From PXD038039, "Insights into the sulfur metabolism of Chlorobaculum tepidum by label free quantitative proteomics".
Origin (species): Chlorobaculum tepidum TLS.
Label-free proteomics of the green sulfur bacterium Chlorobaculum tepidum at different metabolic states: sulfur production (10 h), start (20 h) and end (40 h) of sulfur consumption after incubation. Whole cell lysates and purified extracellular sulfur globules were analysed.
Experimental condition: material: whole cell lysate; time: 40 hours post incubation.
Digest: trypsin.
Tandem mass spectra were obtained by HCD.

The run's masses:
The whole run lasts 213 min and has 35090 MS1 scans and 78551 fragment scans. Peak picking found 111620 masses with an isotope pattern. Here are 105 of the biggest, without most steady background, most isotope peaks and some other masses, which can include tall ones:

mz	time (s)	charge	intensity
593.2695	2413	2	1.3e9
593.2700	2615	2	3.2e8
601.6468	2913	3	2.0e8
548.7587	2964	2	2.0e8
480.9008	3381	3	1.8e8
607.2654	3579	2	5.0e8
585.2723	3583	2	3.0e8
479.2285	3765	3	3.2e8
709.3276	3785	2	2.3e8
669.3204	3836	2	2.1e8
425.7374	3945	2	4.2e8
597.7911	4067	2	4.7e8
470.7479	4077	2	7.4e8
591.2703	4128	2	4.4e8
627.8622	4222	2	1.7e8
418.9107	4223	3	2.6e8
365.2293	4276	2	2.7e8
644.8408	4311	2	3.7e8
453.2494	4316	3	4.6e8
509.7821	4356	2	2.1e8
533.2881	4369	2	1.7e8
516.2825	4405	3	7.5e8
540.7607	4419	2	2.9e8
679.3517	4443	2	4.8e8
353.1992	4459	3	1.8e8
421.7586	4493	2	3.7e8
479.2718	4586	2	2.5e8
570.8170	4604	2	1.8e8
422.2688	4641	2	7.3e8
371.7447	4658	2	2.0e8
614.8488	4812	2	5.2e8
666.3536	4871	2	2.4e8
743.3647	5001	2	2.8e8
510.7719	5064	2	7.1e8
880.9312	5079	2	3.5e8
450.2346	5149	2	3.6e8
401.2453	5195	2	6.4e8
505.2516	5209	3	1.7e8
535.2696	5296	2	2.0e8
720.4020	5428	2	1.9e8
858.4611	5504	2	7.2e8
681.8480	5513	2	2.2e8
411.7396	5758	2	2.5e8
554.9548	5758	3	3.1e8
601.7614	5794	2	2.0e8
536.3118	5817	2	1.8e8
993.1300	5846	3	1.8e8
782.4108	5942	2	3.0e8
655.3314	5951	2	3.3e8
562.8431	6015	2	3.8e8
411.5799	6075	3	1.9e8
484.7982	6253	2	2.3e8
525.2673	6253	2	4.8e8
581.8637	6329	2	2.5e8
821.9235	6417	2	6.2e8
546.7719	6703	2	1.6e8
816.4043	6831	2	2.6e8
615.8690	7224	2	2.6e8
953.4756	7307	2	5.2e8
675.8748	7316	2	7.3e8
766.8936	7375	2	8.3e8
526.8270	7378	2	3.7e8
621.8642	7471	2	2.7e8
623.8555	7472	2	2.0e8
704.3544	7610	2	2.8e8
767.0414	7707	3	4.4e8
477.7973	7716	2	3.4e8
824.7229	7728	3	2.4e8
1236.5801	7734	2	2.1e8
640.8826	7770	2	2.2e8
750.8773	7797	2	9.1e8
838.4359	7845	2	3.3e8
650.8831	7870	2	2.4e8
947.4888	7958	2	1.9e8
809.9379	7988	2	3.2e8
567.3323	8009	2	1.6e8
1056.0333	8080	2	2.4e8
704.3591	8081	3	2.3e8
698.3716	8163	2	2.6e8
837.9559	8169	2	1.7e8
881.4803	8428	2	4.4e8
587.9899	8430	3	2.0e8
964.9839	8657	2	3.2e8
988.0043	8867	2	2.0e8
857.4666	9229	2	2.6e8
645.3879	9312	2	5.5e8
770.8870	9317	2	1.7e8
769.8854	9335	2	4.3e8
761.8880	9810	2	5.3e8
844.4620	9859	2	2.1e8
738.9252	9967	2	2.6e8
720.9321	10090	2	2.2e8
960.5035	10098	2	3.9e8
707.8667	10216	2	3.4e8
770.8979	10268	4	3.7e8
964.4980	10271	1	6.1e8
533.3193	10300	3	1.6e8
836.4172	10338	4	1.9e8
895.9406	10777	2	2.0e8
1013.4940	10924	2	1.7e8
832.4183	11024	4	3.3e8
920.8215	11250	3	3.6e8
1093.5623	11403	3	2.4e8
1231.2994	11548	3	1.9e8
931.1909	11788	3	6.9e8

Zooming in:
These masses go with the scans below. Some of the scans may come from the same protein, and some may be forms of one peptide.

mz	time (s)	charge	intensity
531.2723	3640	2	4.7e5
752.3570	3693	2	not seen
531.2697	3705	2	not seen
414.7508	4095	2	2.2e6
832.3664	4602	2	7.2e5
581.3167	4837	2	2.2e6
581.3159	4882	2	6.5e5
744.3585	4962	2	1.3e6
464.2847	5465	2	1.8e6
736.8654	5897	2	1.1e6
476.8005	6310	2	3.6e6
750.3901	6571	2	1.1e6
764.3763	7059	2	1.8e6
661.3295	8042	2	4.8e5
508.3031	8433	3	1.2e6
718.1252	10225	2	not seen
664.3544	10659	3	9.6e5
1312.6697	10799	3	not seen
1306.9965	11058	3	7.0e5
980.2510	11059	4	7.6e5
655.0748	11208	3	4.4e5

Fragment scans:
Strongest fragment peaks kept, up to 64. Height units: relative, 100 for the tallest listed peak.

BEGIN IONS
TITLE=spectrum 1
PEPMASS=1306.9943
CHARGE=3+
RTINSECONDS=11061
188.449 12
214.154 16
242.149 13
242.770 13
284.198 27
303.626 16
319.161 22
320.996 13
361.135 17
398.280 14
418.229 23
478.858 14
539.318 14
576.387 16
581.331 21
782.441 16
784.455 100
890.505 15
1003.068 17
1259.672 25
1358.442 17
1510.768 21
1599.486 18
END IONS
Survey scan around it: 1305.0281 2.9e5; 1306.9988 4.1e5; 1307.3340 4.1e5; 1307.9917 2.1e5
Explained peaks: 784.46 [y8], 284.20 [b3], 1259.67 [y13], 418.23 [y4], 319.16 [y3], 581.33 [int(PGLVVD)], 214.15 [int(QI-CO)], 782.44 [b8], 242.15 [int(QI)]
What it could be:
1. AVIAAENIEAEVQKVEDMQ[+0.9840]QIVSYGVMSTPGLVVDGK	unlikely, 15%
2. AVIAAENIEAEVQKVEDMQQ[+0.9840]IVSYGVMSTPGLVVDGK	unlikely, 15%
3. AVIAAENIEAEVQ[+0.9840]KVEDMQQIVSYGVMSTPGLVVDGK	unlikely, 15%
4. AVIAAEN[+0.9840]IEAEVQKVEDMQQIVSYGVMSTPGLVVDGK	unlikely, 10%

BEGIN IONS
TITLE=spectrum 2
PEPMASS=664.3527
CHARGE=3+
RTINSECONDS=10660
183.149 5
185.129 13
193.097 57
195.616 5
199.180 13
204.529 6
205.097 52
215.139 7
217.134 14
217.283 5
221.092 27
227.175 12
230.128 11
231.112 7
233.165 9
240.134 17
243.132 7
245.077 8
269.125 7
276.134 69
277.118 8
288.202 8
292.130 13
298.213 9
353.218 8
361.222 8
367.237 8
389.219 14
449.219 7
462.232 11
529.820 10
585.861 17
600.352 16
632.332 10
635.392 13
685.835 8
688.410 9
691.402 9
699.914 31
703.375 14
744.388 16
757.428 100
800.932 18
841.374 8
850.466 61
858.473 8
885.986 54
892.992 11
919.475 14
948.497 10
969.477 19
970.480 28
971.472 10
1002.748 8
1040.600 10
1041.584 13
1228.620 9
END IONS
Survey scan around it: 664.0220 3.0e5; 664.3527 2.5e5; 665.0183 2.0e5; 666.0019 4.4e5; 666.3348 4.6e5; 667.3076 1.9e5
Explained peaks: 757.43 [y14(2+)], 850.47 [y15(2+)], 193.10 [a2], 885.99 [y16(2+)], 205.10 [int(GF)], 699.91 [y13(2+)], 221.09 [b2], 585.86 [y11(2+)], 185.13 [int(IA)], 635.39 [y12(2+)], 292.13 [b3], 1040.60 [y10-NH3], 688.41 [y6], 691.40 [y13-NH3(2+)], 245.08 [int(DE)]
What it could be:
1. GYAWDEVIAAARPVLGFR	probable, 90%

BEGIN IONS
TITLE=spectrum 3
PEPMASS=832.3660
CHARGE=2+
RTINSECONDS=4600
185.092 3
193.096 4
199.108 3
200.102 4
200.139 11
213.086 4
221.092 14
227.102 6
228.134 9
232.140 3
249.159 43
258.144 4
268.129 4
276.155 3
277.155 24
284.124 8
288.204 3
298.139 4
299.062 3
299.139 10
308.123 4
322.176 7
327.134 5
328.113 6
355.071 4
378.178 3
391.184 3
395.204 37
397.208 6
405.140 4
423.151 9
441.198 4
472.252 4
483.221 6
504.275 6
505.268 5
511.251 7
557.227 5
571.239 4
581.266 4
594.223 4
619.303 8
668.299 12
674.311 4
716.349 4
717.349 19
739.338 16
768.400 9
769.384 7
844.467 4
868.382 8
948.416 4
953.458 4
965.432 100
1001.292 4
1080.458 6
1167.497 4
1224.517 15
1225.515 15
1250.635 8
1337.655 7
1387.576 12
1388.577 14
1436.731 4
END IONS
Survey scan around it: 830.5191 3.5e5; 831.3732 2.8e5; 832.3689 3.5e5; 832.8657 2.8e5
Explained peaks: 965.43 [y9], 249.16 [a2], 395.20 [y3], 277.16 [b2], 739.34 [y7], 1225.52 [y12 isotope], 1224.52 [y12], 1388.58 [y13 isotope], 221.09 [int(YG)], 668.30 [y6], 1387.58 [y13], 299.14 [int(YY-CO)], 423.15 [int(YGSD)], 868.38 [y8], 1080.46 [y10], 483.22 [y9(2+)], 227.10 [int(PE)], 327.13 [int(YY)], 298.14 [int(PEA)], 308.12 [int(YGS)], 571.24 [int(PEASAD)], 1167.50 [y11], 193.10 [int(YG-CO)], 213.09 [int(DP)], 581.27 [y5], 185.09 [int(DP-CO)], 378.18 [y3-NH3], 232.14 [y2], 199.11 [int(PE-CO)]
What it could be:
1. LYYGSDPEASADYGR	confident, 99%

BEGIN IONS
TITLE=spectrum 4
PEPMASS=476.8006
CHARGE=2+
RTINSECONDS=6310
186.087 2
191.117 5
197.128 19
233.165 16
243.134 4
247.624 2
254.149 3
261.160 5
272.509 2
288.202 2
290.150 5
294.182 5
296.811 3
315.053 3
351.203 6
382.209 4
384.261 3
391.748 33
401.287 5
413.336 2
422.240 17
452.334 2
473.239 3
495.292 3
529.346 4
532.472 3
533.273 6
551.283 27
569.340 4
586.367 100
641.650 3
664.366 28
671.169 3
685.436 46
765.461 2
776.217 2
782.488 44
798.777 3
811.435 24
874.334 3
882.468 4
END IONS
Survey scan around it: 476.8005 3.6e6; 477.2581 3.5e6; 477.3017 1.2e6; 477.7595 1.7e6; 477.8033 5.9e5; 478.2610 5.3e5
Explained peaks: 586.37 [y5], 685.44 [y6], 782.49 [y7], 391.75 [y7(2+)], 197.13 [int(PV)], 401.29 [y3], 382.21 [int(PVGQ)], 529.35 [y4], 569.34 [y5-NH3], 254.15 [int(PVG)], 495.29 [int(PVGQI)], 384.26 [y3-NH3], 765.46 [y7-NH3], 288.20 [y2], 186.09 [int(GQ)]
What it could be:
1. GIPVGQIIR	confident, 99%
Probably mixed in: AAFLEAGFK, 2+, precursor 477.26. Ions: 290.15 [b3], 294.18 [y2], 351.20 [y3], 422.24 [y4], 551.28 [y5], 664.37 [y6], 811.44 [y7], 882.47 [y8]

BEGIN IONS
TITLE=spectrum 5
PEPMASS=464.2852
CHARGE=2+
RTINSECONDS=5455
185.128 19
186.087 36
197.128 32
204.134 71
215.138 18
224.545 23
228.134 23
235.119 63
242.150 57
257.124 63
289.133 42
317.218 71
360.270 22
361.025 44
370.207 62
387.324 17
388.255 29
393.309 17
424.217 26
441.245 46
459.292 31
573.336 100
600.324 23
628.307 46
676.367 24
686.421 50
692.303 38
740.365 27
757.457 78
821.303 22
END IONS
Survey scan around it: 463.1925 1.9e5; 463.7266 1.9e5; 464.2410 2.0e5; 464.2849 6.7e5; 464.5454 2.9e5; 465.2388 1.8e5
Explained peaks: 573.34 [y6], 757.46 [y8], 317.22 [y3], 204.13 [y2], 257.12 [int(NAA)], 370.21 [int(AINA)], 242.15 [b3], 686.42 [y7], 459.29 [y5], 388.26 [y4]
What it could be:
1. GLAINAAIGK	confident, 99%

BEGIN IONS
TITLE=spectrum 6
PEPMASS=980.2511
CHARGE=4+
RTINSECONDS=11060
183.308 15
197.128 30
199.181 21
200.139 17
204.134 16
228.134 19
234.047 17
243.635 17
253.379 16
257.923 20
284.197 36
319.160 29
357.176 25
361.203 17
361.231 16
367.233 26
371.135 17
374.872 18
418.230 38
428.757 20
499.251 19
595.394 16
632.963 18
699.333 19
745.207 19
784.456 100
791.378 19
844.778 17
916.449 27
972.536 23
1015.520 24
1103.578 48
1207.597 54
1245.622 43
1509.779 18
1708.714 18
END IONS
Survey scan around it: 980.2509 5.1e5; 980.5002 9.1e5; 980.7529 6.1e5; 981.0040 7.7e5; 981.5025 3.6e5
Explained peaks: 784.46 [y8], 1103.58 [y11], 418.23 [y4], 284.20 [b3], 319.16 [y3], 367.23 [int(PGLV)], 357.18 [int(ENI)], 972.54 [y10], 204.13 [y2]
What it could be:
1. AVIAAENIEAEVQKVEDMQQIVSYGVMSTPGLVVDGK	possible, 60%

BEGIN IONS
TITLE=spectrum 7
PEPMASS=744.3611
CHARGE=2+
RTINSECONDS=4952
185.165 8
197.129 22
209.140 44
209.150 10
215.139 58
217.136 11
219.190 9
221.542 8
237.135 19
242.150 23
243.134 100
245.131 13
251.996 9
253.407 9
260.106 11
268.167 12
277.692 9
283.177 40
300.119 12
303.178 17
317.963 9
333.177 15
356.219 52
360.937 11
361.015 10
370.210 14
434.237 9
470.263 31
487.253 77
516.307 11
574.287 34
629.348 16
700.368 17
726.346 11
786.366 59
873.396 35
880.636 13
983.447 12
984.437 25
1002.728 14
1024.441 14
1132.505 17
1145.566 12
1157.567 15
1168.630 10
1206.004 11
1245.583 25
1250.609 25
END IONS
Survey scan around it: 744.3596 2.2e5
Explained peaks: 243.13 [b2], 487.25 [b4], 786.37 [y8], 215.14 [a2], 356.22 [b3], 283.18 [int(PGK)], 873.40 [y9], 574.29 [y6], 984.44 [b9-NH3], 1245.58 [y12], 1132.51 [y11], 333.18 [y3], 370.21 [int(SPGK)], 245.13 [int(LM)], 300.12 [int(SPD)], 983.45 [b9-H2O], 217.14 [int(LM-CO)], 260.11 [int(MQ)]
What it could be:
1. IELMQSPDSPGKGE	probable, 90%

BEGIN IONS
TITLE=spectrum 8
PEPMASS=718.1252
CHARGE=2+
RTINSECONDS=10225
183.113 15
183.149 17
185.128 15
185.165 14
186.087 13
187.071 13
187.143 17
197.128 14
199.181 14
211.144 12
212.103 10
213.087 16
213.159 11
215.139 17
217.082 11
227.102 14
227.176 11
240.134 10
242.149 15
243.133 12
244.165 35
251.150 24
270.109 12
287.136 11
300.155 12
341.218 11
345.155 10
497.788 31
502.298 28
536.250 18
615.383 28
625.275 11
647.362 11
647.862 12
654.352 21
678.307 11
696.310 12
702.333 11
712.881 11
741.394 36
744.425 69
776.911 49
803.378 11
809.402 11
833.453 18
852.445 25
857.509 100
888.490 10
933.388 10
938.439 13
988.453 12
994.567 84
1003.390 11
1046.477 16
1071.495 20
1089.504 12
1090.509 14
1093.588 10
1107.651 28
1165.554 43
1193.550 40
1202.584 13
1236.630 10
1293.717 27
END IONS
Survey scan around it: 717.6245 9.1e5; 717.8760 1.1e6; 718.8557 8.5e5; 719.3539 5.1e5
Explained peaks: none
What it could be: unknown
Part of the spectrum fits: VKTDEETGQTLIAGMGELHLEILVDR, 4+, precursor 717.63. Ions: 502.30 [y4], 615.38 [y5], 702.33 [b6], 744.43 [y6], 803.38 [b7], 857.51 [y7], 988.45 [b9], 994.57 [y8], 1089.50 [b10], 1107.65 [y9], 1202.58 [b11], 1293.72 [y11]

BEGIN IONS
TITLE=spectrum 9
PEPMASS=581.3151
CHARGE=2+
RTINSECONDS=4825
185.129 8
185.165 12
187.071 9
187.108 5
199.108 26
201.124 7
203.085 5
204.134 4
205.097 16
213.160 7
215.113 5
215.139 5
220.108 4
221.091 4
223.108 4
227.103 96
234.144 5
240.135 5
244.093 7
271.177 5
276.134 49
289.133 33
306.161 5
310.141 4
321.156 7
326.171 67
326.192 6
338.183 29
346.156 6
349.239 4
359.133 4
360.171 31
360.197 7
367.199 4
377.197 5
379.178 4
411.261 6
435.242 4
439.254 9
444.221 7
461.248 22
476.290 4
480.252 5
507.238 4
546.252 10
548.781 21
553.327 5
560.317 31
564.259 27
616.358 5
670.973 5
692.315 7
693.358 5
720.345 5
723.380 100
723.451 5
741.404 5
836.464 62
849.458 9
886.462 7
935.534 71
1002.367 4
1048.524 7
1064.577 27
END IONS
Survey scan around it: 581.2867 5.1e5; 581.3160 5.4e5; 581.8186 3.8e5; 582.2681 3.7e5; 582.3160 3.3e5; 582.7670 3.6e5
Explained peaks: 723.38 [y7], 227.10 [b2], 935.53 [y9], 326.17 [b3], 836.46 [y8], 560.32 [y6], 1064.58 [y10], 199.11 [a2], 461.25 [y5], 185.17 [int(VI-CO)], 439.25 [b4], 213.16 [int(VI)], 444.22 [y5-NH3], 360.20 [y4], 201.12 [int(VT)], 411.26 [a4]
What it could be:
1. PEVIYVTGGAR	confident, 99%
Probably mixed in: GWDLGGAGAGM[+15.9949]R, 2+, precursor 582.27. Ions: 359.13 [b3], 379.18 [y3], 507.24 [y5], 692.32 [y8]

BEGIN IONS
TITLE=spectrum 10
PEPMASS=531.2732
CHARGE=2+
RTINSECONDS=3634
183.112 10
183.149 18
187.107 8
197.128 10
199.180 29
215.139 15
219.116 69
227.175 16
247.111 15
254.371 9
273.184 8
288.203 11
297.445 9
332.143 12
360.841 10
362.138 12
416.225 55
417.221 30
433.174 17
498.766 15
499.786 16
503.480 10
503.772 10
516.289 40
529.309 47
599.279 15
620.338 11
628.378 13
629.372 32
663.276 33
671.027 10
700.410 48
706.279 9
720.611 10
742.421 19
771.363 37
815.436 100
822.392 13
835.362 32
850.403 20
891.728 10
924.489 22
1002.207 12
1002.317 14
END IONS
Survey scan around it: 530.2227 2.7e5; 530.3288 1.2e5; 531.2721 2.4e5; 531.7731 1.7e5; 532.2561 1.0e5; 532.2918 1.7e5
Explained peaks: 815.44 [y8], 219.12 [a2], 700.41 [y7], 516.29 [y5], 629.37 [y6], 417.22 [y4], 433.17 [b4], 247.11 [b2], 362.14 [b3], 183.11 [b2-CH4SO]
What it could be:
1. M[+15.9949]VDALVGQGR	confident, 99%

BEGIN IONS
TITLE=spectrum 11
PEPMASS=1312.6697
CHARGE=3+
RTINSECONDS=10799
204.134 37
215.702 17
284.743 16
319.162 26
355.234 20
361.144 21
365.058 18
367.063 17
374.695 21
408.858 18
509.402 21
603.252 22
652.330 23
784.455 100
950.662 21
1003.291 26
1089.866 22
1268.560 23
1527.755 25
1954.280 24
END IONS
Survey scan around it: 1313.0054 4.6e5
Explained peaks: 784.46 [y8], 204.13 [y2], 319.16 [y3], 652.33 [b7-NH3], 355.23 [b4]
What it could be:
1. AVIAAENIEAEVQKVEDMQQIVSYGVM[+15.9949]STPGLVVDGK as its M+2 isotope	unlikely, 35%
2. AVIAAENIEAEVQKVEDM[+15.9949]QQIVSYGVMSTPGLVVDGK as its M+2 isotope	unlikely, 25%
The doubt is over which residue is modified.

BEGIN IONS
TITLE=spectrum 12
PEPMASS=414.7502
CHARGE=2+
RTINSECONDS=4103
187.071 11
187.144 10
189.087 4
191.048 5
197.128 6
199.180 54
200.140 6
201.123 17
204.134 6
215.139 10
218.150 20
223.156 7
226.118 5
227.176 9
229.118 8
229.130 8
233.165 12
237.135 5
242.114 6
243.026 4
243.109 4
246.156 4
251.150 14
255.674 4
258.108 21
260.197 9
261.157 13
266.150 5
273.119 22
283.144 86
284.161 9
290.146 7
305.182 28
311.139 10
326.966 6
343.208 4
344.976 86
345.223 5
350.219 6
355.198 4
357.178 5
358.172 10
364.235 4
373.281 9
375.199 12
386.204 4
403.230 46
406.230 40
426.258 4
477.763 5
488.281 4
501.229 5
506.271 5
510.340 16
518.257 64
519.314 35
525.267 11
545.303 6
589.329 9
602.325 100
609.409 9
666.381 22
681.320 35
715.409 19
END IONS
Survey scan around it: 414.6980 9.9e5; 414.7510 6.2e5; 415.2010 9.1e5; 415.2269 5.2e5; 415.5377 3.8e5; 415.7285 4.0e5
Explained peaks: 602.33 [y6], 199.18 [a2], 258.11 [int(GEA)], 715.41 [y7], 227.18 [b2], 229.13 [y2-NH3], 545.30 [y5], 345.22 [y3], 357.18 [int(GEAV)], 246.16 [y2]
What it could be:
1. LLGEAVAR	likely, 65%
2. LLLNEAR	unlikely, 35%
The fragments do not clearly separate these candidates.
Probably mixed in: YFITSAK, 2+, precursor 415.23. Ions: 218.15 [y2], 305.18 [y3], 311.14 [b2], 406.23 [y4], 519.31 [y5], 525.27 [b4], 666.38 [y6]

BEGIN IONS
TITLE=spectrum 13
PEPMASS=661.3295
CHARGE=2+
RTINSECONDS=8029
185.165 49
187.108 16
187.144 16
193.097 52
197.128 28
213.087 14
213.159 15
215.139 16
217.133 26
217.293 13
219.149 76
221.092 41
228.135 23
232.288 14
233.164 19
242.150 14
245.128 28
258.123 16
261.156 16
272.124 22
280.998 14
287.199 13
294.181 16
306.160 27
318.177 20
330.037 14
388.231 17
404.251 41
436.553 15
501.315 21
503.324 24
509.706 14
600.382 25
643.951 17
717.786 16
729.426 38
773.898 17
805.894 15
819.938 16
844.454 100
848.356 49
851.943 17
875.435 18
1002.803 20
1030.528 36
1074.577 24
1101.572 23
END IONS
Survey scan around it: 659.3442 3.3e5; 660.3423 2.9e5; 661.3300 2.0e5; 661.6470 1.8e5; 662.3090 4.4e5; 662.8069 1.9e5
Explained peaks: 844.45 [y8], 193.10 [a2], 221.09 [b2], 729.43 [y7], 1030.53 [y9], 600.38 [y6], 1101.57 [y10], 501.32 [y5], 388.23 [y4]
What it could be:
1. GYAWDEVIAAAR	confident, 99%

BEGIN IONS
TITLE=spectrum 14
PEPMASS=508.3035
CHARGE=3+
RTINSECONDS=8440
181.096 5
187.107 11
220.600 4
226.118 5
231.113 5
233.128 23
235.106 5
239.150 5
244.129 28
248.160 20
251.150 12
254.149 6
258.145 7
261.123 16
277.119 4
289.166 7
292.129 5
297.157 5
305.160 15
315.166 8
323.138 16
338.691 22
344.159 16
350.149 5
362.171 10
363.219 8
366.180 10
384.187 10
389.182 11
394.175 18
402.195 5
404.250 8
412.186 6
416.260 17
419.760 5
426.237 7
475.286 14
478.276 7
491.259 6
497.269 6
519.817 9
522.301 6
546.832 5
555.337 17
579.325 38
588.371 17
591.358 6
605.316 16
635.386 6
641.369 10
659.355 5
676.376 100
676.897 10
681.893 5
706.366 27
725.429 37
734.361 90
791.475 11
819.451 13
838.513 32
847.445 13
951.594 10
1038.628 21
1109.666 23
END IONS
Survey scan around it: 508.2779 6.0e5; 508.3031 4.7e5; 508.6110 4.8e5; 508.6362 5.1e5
Explained peaks: 725.43 [y7], 838.51 [y8], 244.13 [int(VSG)], 1109.67 [y11], 1038.63 [y10], 248.16 [y2], 588.37 [y6], 555.34 [y11(2+)], 475.29 [y5], 951.59 [y9], 676.90 [y14(2+)], 519.82 [y10(2+)], 404.25 [y4], 363.22 [y7(2+)], 315.17 [b4], 258.15 [b3], 297.16 [b4-H2O], 226.12 [int(VSG-H2O)], 419.76 [y8(2+)]
What it could be:
1. AVSGVASIIHLAGVTK	confident, 99%
Probably mixed in: VRYWELPYQLR, 3+, precursor 508.28. Ions: 416.26 [y3], 579.33 [y4], 605.32 [b4], 676.38 [y5], 734.36 [b5], 847.45 [b6]

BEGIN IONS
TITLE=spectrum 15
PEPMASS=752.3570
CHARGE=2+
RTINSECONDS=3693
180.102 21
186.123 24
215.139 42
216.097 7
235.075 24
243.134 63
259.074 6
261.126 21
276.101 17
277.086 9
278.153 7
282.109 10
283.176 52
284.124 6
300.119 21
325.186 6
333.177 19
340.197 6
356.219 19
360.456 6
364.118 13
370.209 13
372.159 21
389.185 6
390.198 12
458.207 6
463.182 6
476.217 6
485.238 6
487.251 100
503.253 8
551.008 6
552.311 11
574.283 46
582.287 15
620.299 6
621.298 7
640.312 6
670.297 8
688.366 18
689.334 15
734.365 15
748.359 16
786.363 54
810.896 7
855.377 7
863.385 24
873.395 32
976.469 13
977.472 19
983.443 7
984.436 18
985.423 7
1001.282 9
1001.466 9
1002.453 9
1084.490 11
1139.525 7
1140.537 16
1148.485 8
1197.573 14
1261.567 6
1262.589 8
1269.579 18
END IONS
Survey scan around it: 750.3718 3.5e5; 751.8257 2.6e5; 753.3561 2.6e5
Relative to scan 7, this peptide measures about 15.99 Da heavier. Recurring here: scan 7's b2, b3, y3, y6, y8 and y9. Moved by the same mass: scan 7's b4 to 503.25, y11 to 1148.49, y12 to 1261.57.
Explained peaks: 487.25 [y5], 243.13 [b2], 786.36 [y8], 283.18 [int(PGK)], 574.28 [y6], 215.14 [a2], 873.40 [y9], 186.12 [int(GK)], 261.13 [int(LM[+15.9949])], 300.12 [int(SPD)], 356.22 [b3], 333.18 [y3], 276.10 [int(M[+15.9949]Q)], 582.29 [int(PDSPGK)], 1197.57 [y12-CH4SO], 370.21 [int(SPGK)], 390.20 [y4], 1084.49 [y11-CH4SO], 282.11 [int(SPD-H2O)], 1148.49 [y11], 503.25 [b4], 983.44 [y10-H2O], 855.38 [y9-H2O], 216.10 [int(QS)], 476.22 [int(LM[+15.9949]QS)], 485.24 [b4-H2O], 340.20 [int(PGKG)], 389.19 [int(LM[+15.9949]Q)], 1261.57 [y12]
What it could be:
1. IELM[+15.9949]QSPDSPGKGE	confident, 99%
Probably mixed in: SM[+15.9949]EYIDQTTNER, 2+, precursor 751.82. Ions: 235.08 [b2], 364.12 [b3], 620.30 [y5], 748.36 [y6], 863.39 [y7], 976.47 [y8]

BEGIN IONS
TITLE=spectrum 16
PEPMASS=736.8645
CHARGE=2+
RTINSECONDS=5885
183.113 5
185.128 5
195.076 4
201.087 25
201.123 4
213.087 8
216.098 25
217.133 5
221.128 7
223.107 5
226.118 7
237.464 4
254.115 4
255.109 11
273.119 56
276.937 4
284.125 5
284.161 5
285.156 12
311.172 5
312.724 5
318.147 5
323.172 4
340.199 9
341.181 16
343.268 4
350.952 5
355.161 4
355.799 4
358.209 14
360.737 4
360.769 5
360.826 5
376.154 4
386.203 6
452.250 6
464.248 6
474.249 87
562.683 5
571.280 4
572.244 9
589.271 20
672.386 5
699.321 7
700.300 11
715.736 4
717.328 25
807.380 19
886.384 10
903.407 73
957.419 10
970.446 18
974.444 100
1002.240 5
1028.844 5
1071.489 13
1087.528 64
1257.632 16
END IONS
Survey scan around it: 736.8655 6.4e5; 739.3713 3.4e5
Explained peaks: 974.44 [y8], 903.41 [y7], 1087.53 [y9], 273.12 [b3], 216.10 [b2], 717.33 [y6], 589.27 [y5], 1257.63 [y11], 358.21 [a4], 285.16 [int(NGL)], 700.30 [y6-NH3], 255.11 [b3-H2O], 886.38 [y7-NH3], 957.42 [y8-NH3], 572.24 [y5-NH3], 699.32 [y6-H2O], 386.20 [b4], 185.13 [int(LA)]
What it could be:
1. TNGLLAWQNGNER	confident, 99%
Probably mixed in: EAAETYAFDPAMR, 2+, precursor 736.33. Ions: 201.09 [b2], 474.25 [y4], 807.38 [y7], 970.45 [y8], 1071.49 [y9]

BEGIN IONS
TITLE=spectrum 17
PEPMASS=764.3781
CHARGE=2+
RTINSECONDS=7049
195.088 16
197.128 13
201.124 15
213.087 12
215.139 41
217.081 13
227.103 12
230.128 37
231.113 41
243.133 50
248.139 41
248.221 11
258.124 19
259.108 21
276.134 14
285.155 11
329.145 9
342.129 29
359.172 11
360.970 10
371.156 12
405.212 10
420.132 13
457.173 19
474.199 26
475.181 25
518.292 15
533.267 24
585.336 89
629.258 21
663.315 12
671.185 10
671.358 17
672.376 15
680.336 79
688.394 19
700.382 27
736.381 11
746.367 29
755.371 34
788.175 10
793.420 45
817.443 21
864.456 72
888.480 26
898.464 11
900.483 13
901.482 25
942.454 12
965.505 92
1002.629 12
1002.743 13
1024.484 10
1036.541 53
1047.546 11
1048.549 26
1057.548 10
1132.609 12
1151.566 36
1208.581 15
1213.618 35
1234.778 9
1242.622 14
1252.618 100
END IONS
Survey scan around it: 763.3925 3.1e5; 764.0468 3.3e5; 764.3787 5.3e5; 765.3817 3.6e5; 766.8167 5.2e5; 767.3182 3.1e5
Explained peaks: 1252.62 [y11], 965.51 [y8], 680.34 [y5], 864.46 [y7], 1036.54 [y9], 793.42 [y6], 248.14 [a2], 1151.57 [y10], 755.37 [precursor-H2O(2+)], 474.20 [b4-H2O], 475.18 [b4-NH3], 533.27 [y4], 259.11 [b2-NH3], 258.12 [b2-H2O], 276.13 [b2], 217.08 [int(TD)], 663.32 [y5-NH3], 359.17 [b3-H2O]
What it could be:
1. QFTDATAIFTQER	confident, 99%

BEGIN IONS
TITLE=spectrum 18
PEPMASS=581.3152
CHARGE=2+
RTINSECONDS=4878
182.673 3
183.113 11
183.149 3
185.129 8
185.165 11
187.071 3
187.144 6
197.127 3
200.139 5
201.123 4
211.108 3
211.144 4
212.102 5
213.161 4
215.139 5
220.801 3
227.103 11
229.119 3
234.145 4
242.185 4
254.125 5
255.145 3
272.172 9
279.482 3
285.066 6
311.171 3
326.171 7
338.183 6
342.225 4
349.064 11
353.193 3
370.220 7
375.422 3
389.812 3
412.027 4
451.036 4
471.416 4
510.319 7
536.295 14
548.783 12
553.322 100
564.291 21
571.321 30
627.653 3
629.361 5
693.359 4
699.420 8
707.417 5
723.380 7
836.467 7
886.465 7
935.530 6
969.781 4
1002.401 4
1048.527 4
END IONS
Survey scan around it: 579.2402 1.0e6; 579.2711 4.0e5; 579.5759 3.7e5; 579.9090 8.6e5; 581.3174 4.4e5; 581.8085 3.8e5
Same precursor as scan 9. Recurring here: scan 9's b2, b3, y7, y8 and y9.
Explained peaks: 227.10 [b2], 723.38 [y7], 326.17 [b3], 836.47 [y8], 935.53 [y9]
What it could be:
1. PEVIYVTGGAR	probable, 90%

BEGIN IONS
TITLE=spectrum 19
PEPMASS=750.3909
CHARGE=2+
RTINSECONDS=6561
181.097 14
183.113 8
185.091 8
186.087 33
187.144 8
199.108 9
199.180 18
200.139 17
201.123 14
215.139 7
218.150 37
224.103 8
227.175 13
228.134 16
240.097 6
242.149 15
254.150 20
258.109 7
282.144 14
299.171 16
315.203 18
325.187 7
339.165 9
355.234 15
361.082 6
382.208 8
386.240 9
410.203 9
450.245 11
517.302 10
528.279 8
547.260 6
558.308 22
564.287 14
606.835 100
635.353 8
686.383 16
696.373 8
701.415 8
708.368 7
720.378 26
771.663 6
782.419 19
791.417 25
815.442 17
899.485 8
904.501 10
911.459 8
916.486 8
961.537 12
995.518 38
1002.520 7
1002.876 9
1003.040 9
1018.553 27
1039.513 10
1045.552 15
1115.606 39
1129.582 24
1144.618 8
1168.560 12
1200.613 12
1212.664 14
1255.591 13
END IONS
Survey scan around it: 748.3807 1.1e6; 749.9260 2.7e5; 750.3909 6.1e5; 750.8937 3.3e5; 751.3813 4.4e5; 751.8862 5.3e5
Explained peaks: 606.84 [y12(2+)], 1115.61 [y11], 218.15 [y2], 1018.55 [y10], 558.31 [y11(2+)], 200.14 [y2-H2O], 1212.66 [y12], 201.12 [y2-NH3], 961.54 [y9], 517.30 [y5], 528.28 [int(PGPYI)], 701.42 [y7], 258.11 [int(ADA)]
What it could be:
1. EGTPPGPYIALADAK	confident, 99%
Probably mixed in: LLQVQTPQGFAPAK, 2+, precursor 749.42. Ions: 227.18 [b2], 315.20 [y3], 355.23 [b3], 386.24 [y4], 815.44 [y8], 916.49 [y9]

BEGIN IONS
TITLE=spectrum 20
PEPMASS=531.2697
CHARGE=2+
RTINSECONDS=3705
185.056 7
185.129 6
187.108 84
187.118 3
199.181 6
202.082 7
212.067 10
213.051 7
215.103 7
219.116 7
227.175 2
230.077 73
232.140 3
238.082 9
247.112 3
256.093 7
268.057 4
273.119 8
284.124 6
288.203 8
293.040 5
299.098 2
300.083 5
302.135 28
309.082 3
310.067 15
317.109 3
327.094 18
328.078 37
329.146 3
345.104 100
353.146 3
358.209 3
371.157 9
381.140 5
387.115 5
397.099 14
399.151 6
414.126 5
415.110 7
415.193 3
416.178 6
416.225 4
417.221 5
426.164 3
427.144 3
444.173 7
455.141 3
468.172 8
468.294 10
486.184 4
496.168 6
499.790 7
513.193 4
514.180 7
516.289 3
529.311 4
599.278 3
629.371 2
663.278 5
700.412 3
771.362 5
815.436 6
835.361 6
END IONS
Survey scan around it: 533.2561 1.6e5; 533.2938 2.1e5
Explained peaks: 219.12 [a2], 815.44 [y8], 417.22 [y4], 232.14 [y2], 516.29 [y5], 700.41 [y7], 247.11 [b2], 629.37 [y6]
What it could be:
1. M[+15.9949]VDALVGQGR	possible, 45%

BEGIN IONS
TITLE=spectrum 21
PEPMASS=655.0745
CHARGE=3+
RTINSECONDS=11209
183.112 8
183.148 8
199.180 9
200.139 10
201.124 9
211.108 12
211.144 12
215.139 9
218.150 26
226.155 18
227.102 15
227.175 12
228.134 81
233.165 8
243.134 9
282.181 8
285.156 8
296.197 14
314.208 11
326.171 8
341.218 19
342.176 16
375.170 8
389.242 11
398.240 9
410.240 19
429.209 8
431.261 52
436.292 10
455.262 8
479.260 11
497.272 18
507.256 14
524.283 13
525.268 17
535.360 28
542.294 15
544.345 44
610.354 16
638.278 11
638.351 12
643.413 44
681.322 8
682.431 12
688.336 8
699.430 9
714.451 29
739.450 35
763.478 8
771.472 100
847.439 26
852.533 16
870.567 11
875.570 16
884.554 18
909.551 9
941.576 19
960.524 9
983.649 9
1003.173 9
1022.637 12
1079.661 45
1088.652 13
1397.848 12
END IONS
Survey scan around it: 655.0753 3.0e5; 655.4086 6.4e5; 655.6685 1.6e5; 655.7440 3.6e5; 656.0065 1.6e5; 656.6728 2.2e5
Explained peaks: 771.47 [y9], 228.13 [b2], 431.26 [y5], 1079.66 [b10], 643.41 [y7], 544.35 [y6], 714.45 [y8], 535.36 [int(PKPLV)], 218.15 [y2], 341.22 [b3], 941.58 [y11], 226.16 [int(PK)], 884.55 [y10], 875.57 [b8], 1088.65 [y12], 1397.85 [y15], 211.14 [int(LP)], 682.43 [int(PKPLVF)], 211.11 [b2-NH3], 1022.64 [b9], 436.29 [int(LPKP)], 200.14 [a2], 699.43 [y15(2+)], 201.12 [y2-NH3], 285.16 [int(GGVA)], 763.48 [y16(2+)], 183.15 [int(LP-CO)]
What it could be:
1. LNLPKPLVFGLGAVLGGVAK	confident, 99%

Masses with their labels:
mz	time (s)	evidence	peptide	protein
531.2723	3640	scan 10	M[+15.9949]VDALVGQGR	NAD-dependent epimerase/dehydratase family protein/3-beta hydroxysteroid dehydrogenase/isomerase family protein (Q8KB45)
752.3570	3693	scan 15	IELM[+15.9949]QSPDSPGKGE	Cell shape-determining protein MreC (Q8KEW4)
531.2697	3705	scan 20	M[+15.9949]VDALVGQGR (only a guess)	NAD-dependent epimerase/dehydratase family protein/3-beta hydroxysteroid dehydrogenase/isomerase family protein (Q8KB45), if the peptide is right
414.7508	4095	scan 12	LLGEAVAR (uncertain)	NAD-dependent epimerase/dehydratase family protein/3-beta hydroxysteroid dehydrogenase/isomerase family protein (Q8KB45), if the peptide is right
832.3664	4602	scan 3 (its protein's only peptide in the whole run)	LYYGSDPEASADYGR	aldA (rests on one peptide)
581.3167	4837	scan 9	PEVIYVTGGAR	cobP
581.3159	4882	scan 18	PEVIYVTGGAR	cobP
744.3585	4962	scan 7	IELMQSPDSPGKGE	Cell shape-determining protein MreC (Q8KEW4)
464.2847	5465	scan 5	GLAINAAIGK	Cell shape-determining protein MreC (Q8KEW4)
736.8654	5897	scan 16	TNGLLAWQNGNER	Cell shape-determining protein MreC (Q8KEW4)
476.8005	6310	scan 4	GIPVGQIIR	Cell shape-determining protein MreC (Q8KEW4)
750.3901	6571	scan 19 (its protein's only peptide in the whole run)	EGTPPGPYIALADAK	mscL (rests on one peptide)
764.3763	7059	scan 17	QFTDATAIFTQER	Cell shape-determining protein MreC (Q8KEW4)
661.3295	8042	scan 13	GYAWDEVIAAAR	NAD-dependent epimerase/dehydratase family protein/3-beta hydroxysteroid dehydrogenase/isomerase family protein (Q8KB45)
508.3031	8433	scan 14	AVSGVASIIHLAGVTK	NAD-dependent epimerase/dehydratase family protein/3-beta hydroxysteroid dehydrogenase/isomerase family protein (Q8KB45)
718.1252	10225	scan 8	unknown	-
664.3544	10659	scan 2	GYAWDEVIAAARPVLGFR	NAD-dependent epimerase/dehydratase family protein/3-beta hydroxysteroid dehydrogenase/isomerase family protein (Q8KB45)
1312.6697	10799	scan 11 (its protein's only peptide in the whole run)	AVIAAENIEAEVQKVEDMQQIVSYGVM[+15.9949]STPGLVVDGK as its M+2 isotope (only a guess)	Glutaredoxin family protein (Q8KBQ7), if the peptide is right (rests on one peptide)
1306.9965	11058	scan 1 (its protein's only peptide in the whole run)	AVIAAENIEAEVQKVEDMQ[+0.9840]QIVSYGVMSTPGLVVDGK (only a guess)	Glutaredoxin family protein (Q8KBQ7), if the peptide is right (rests on one peptide)
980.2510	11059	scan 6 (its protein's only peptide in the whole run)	AVIAAENIEAEVQKVEDMQQIVSYGVMSTPGLVVDGK (uncertain)	Glutaredoxin family protein (Q8KBQ7), if the peptide is right (rests on one peptide)
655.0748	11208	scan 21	LNLPKPLVFGLGAVLGGVAK	NAD-dependent epimerase/dehydratase family protein/3-beta hydroxysteroid dehydrogenase/isomerase family protein (Q8KB45)

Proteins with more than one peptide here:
- Scans 2, 10, 13, 14 and 21: 5 peptides of NAD-dependent epimerase/dehydratase family protein/3-beta hydroxysteroid dehydrogenase/isomerase family protein (CT1949, Q8KB45). These scans cover residues 20-29, 67-82, 237-254 and 259-278 of its 335 residues. Scans 12 and 20 may belong here too.
- Scans 4, 5, 7, 15, 16 and 17: 5 peptides of Cell shape-determining protein MreC (CT0568, Q8KEW4). These scans cover residues 51-73, 188-200, 231-239 and 275-288 of its 288 residues.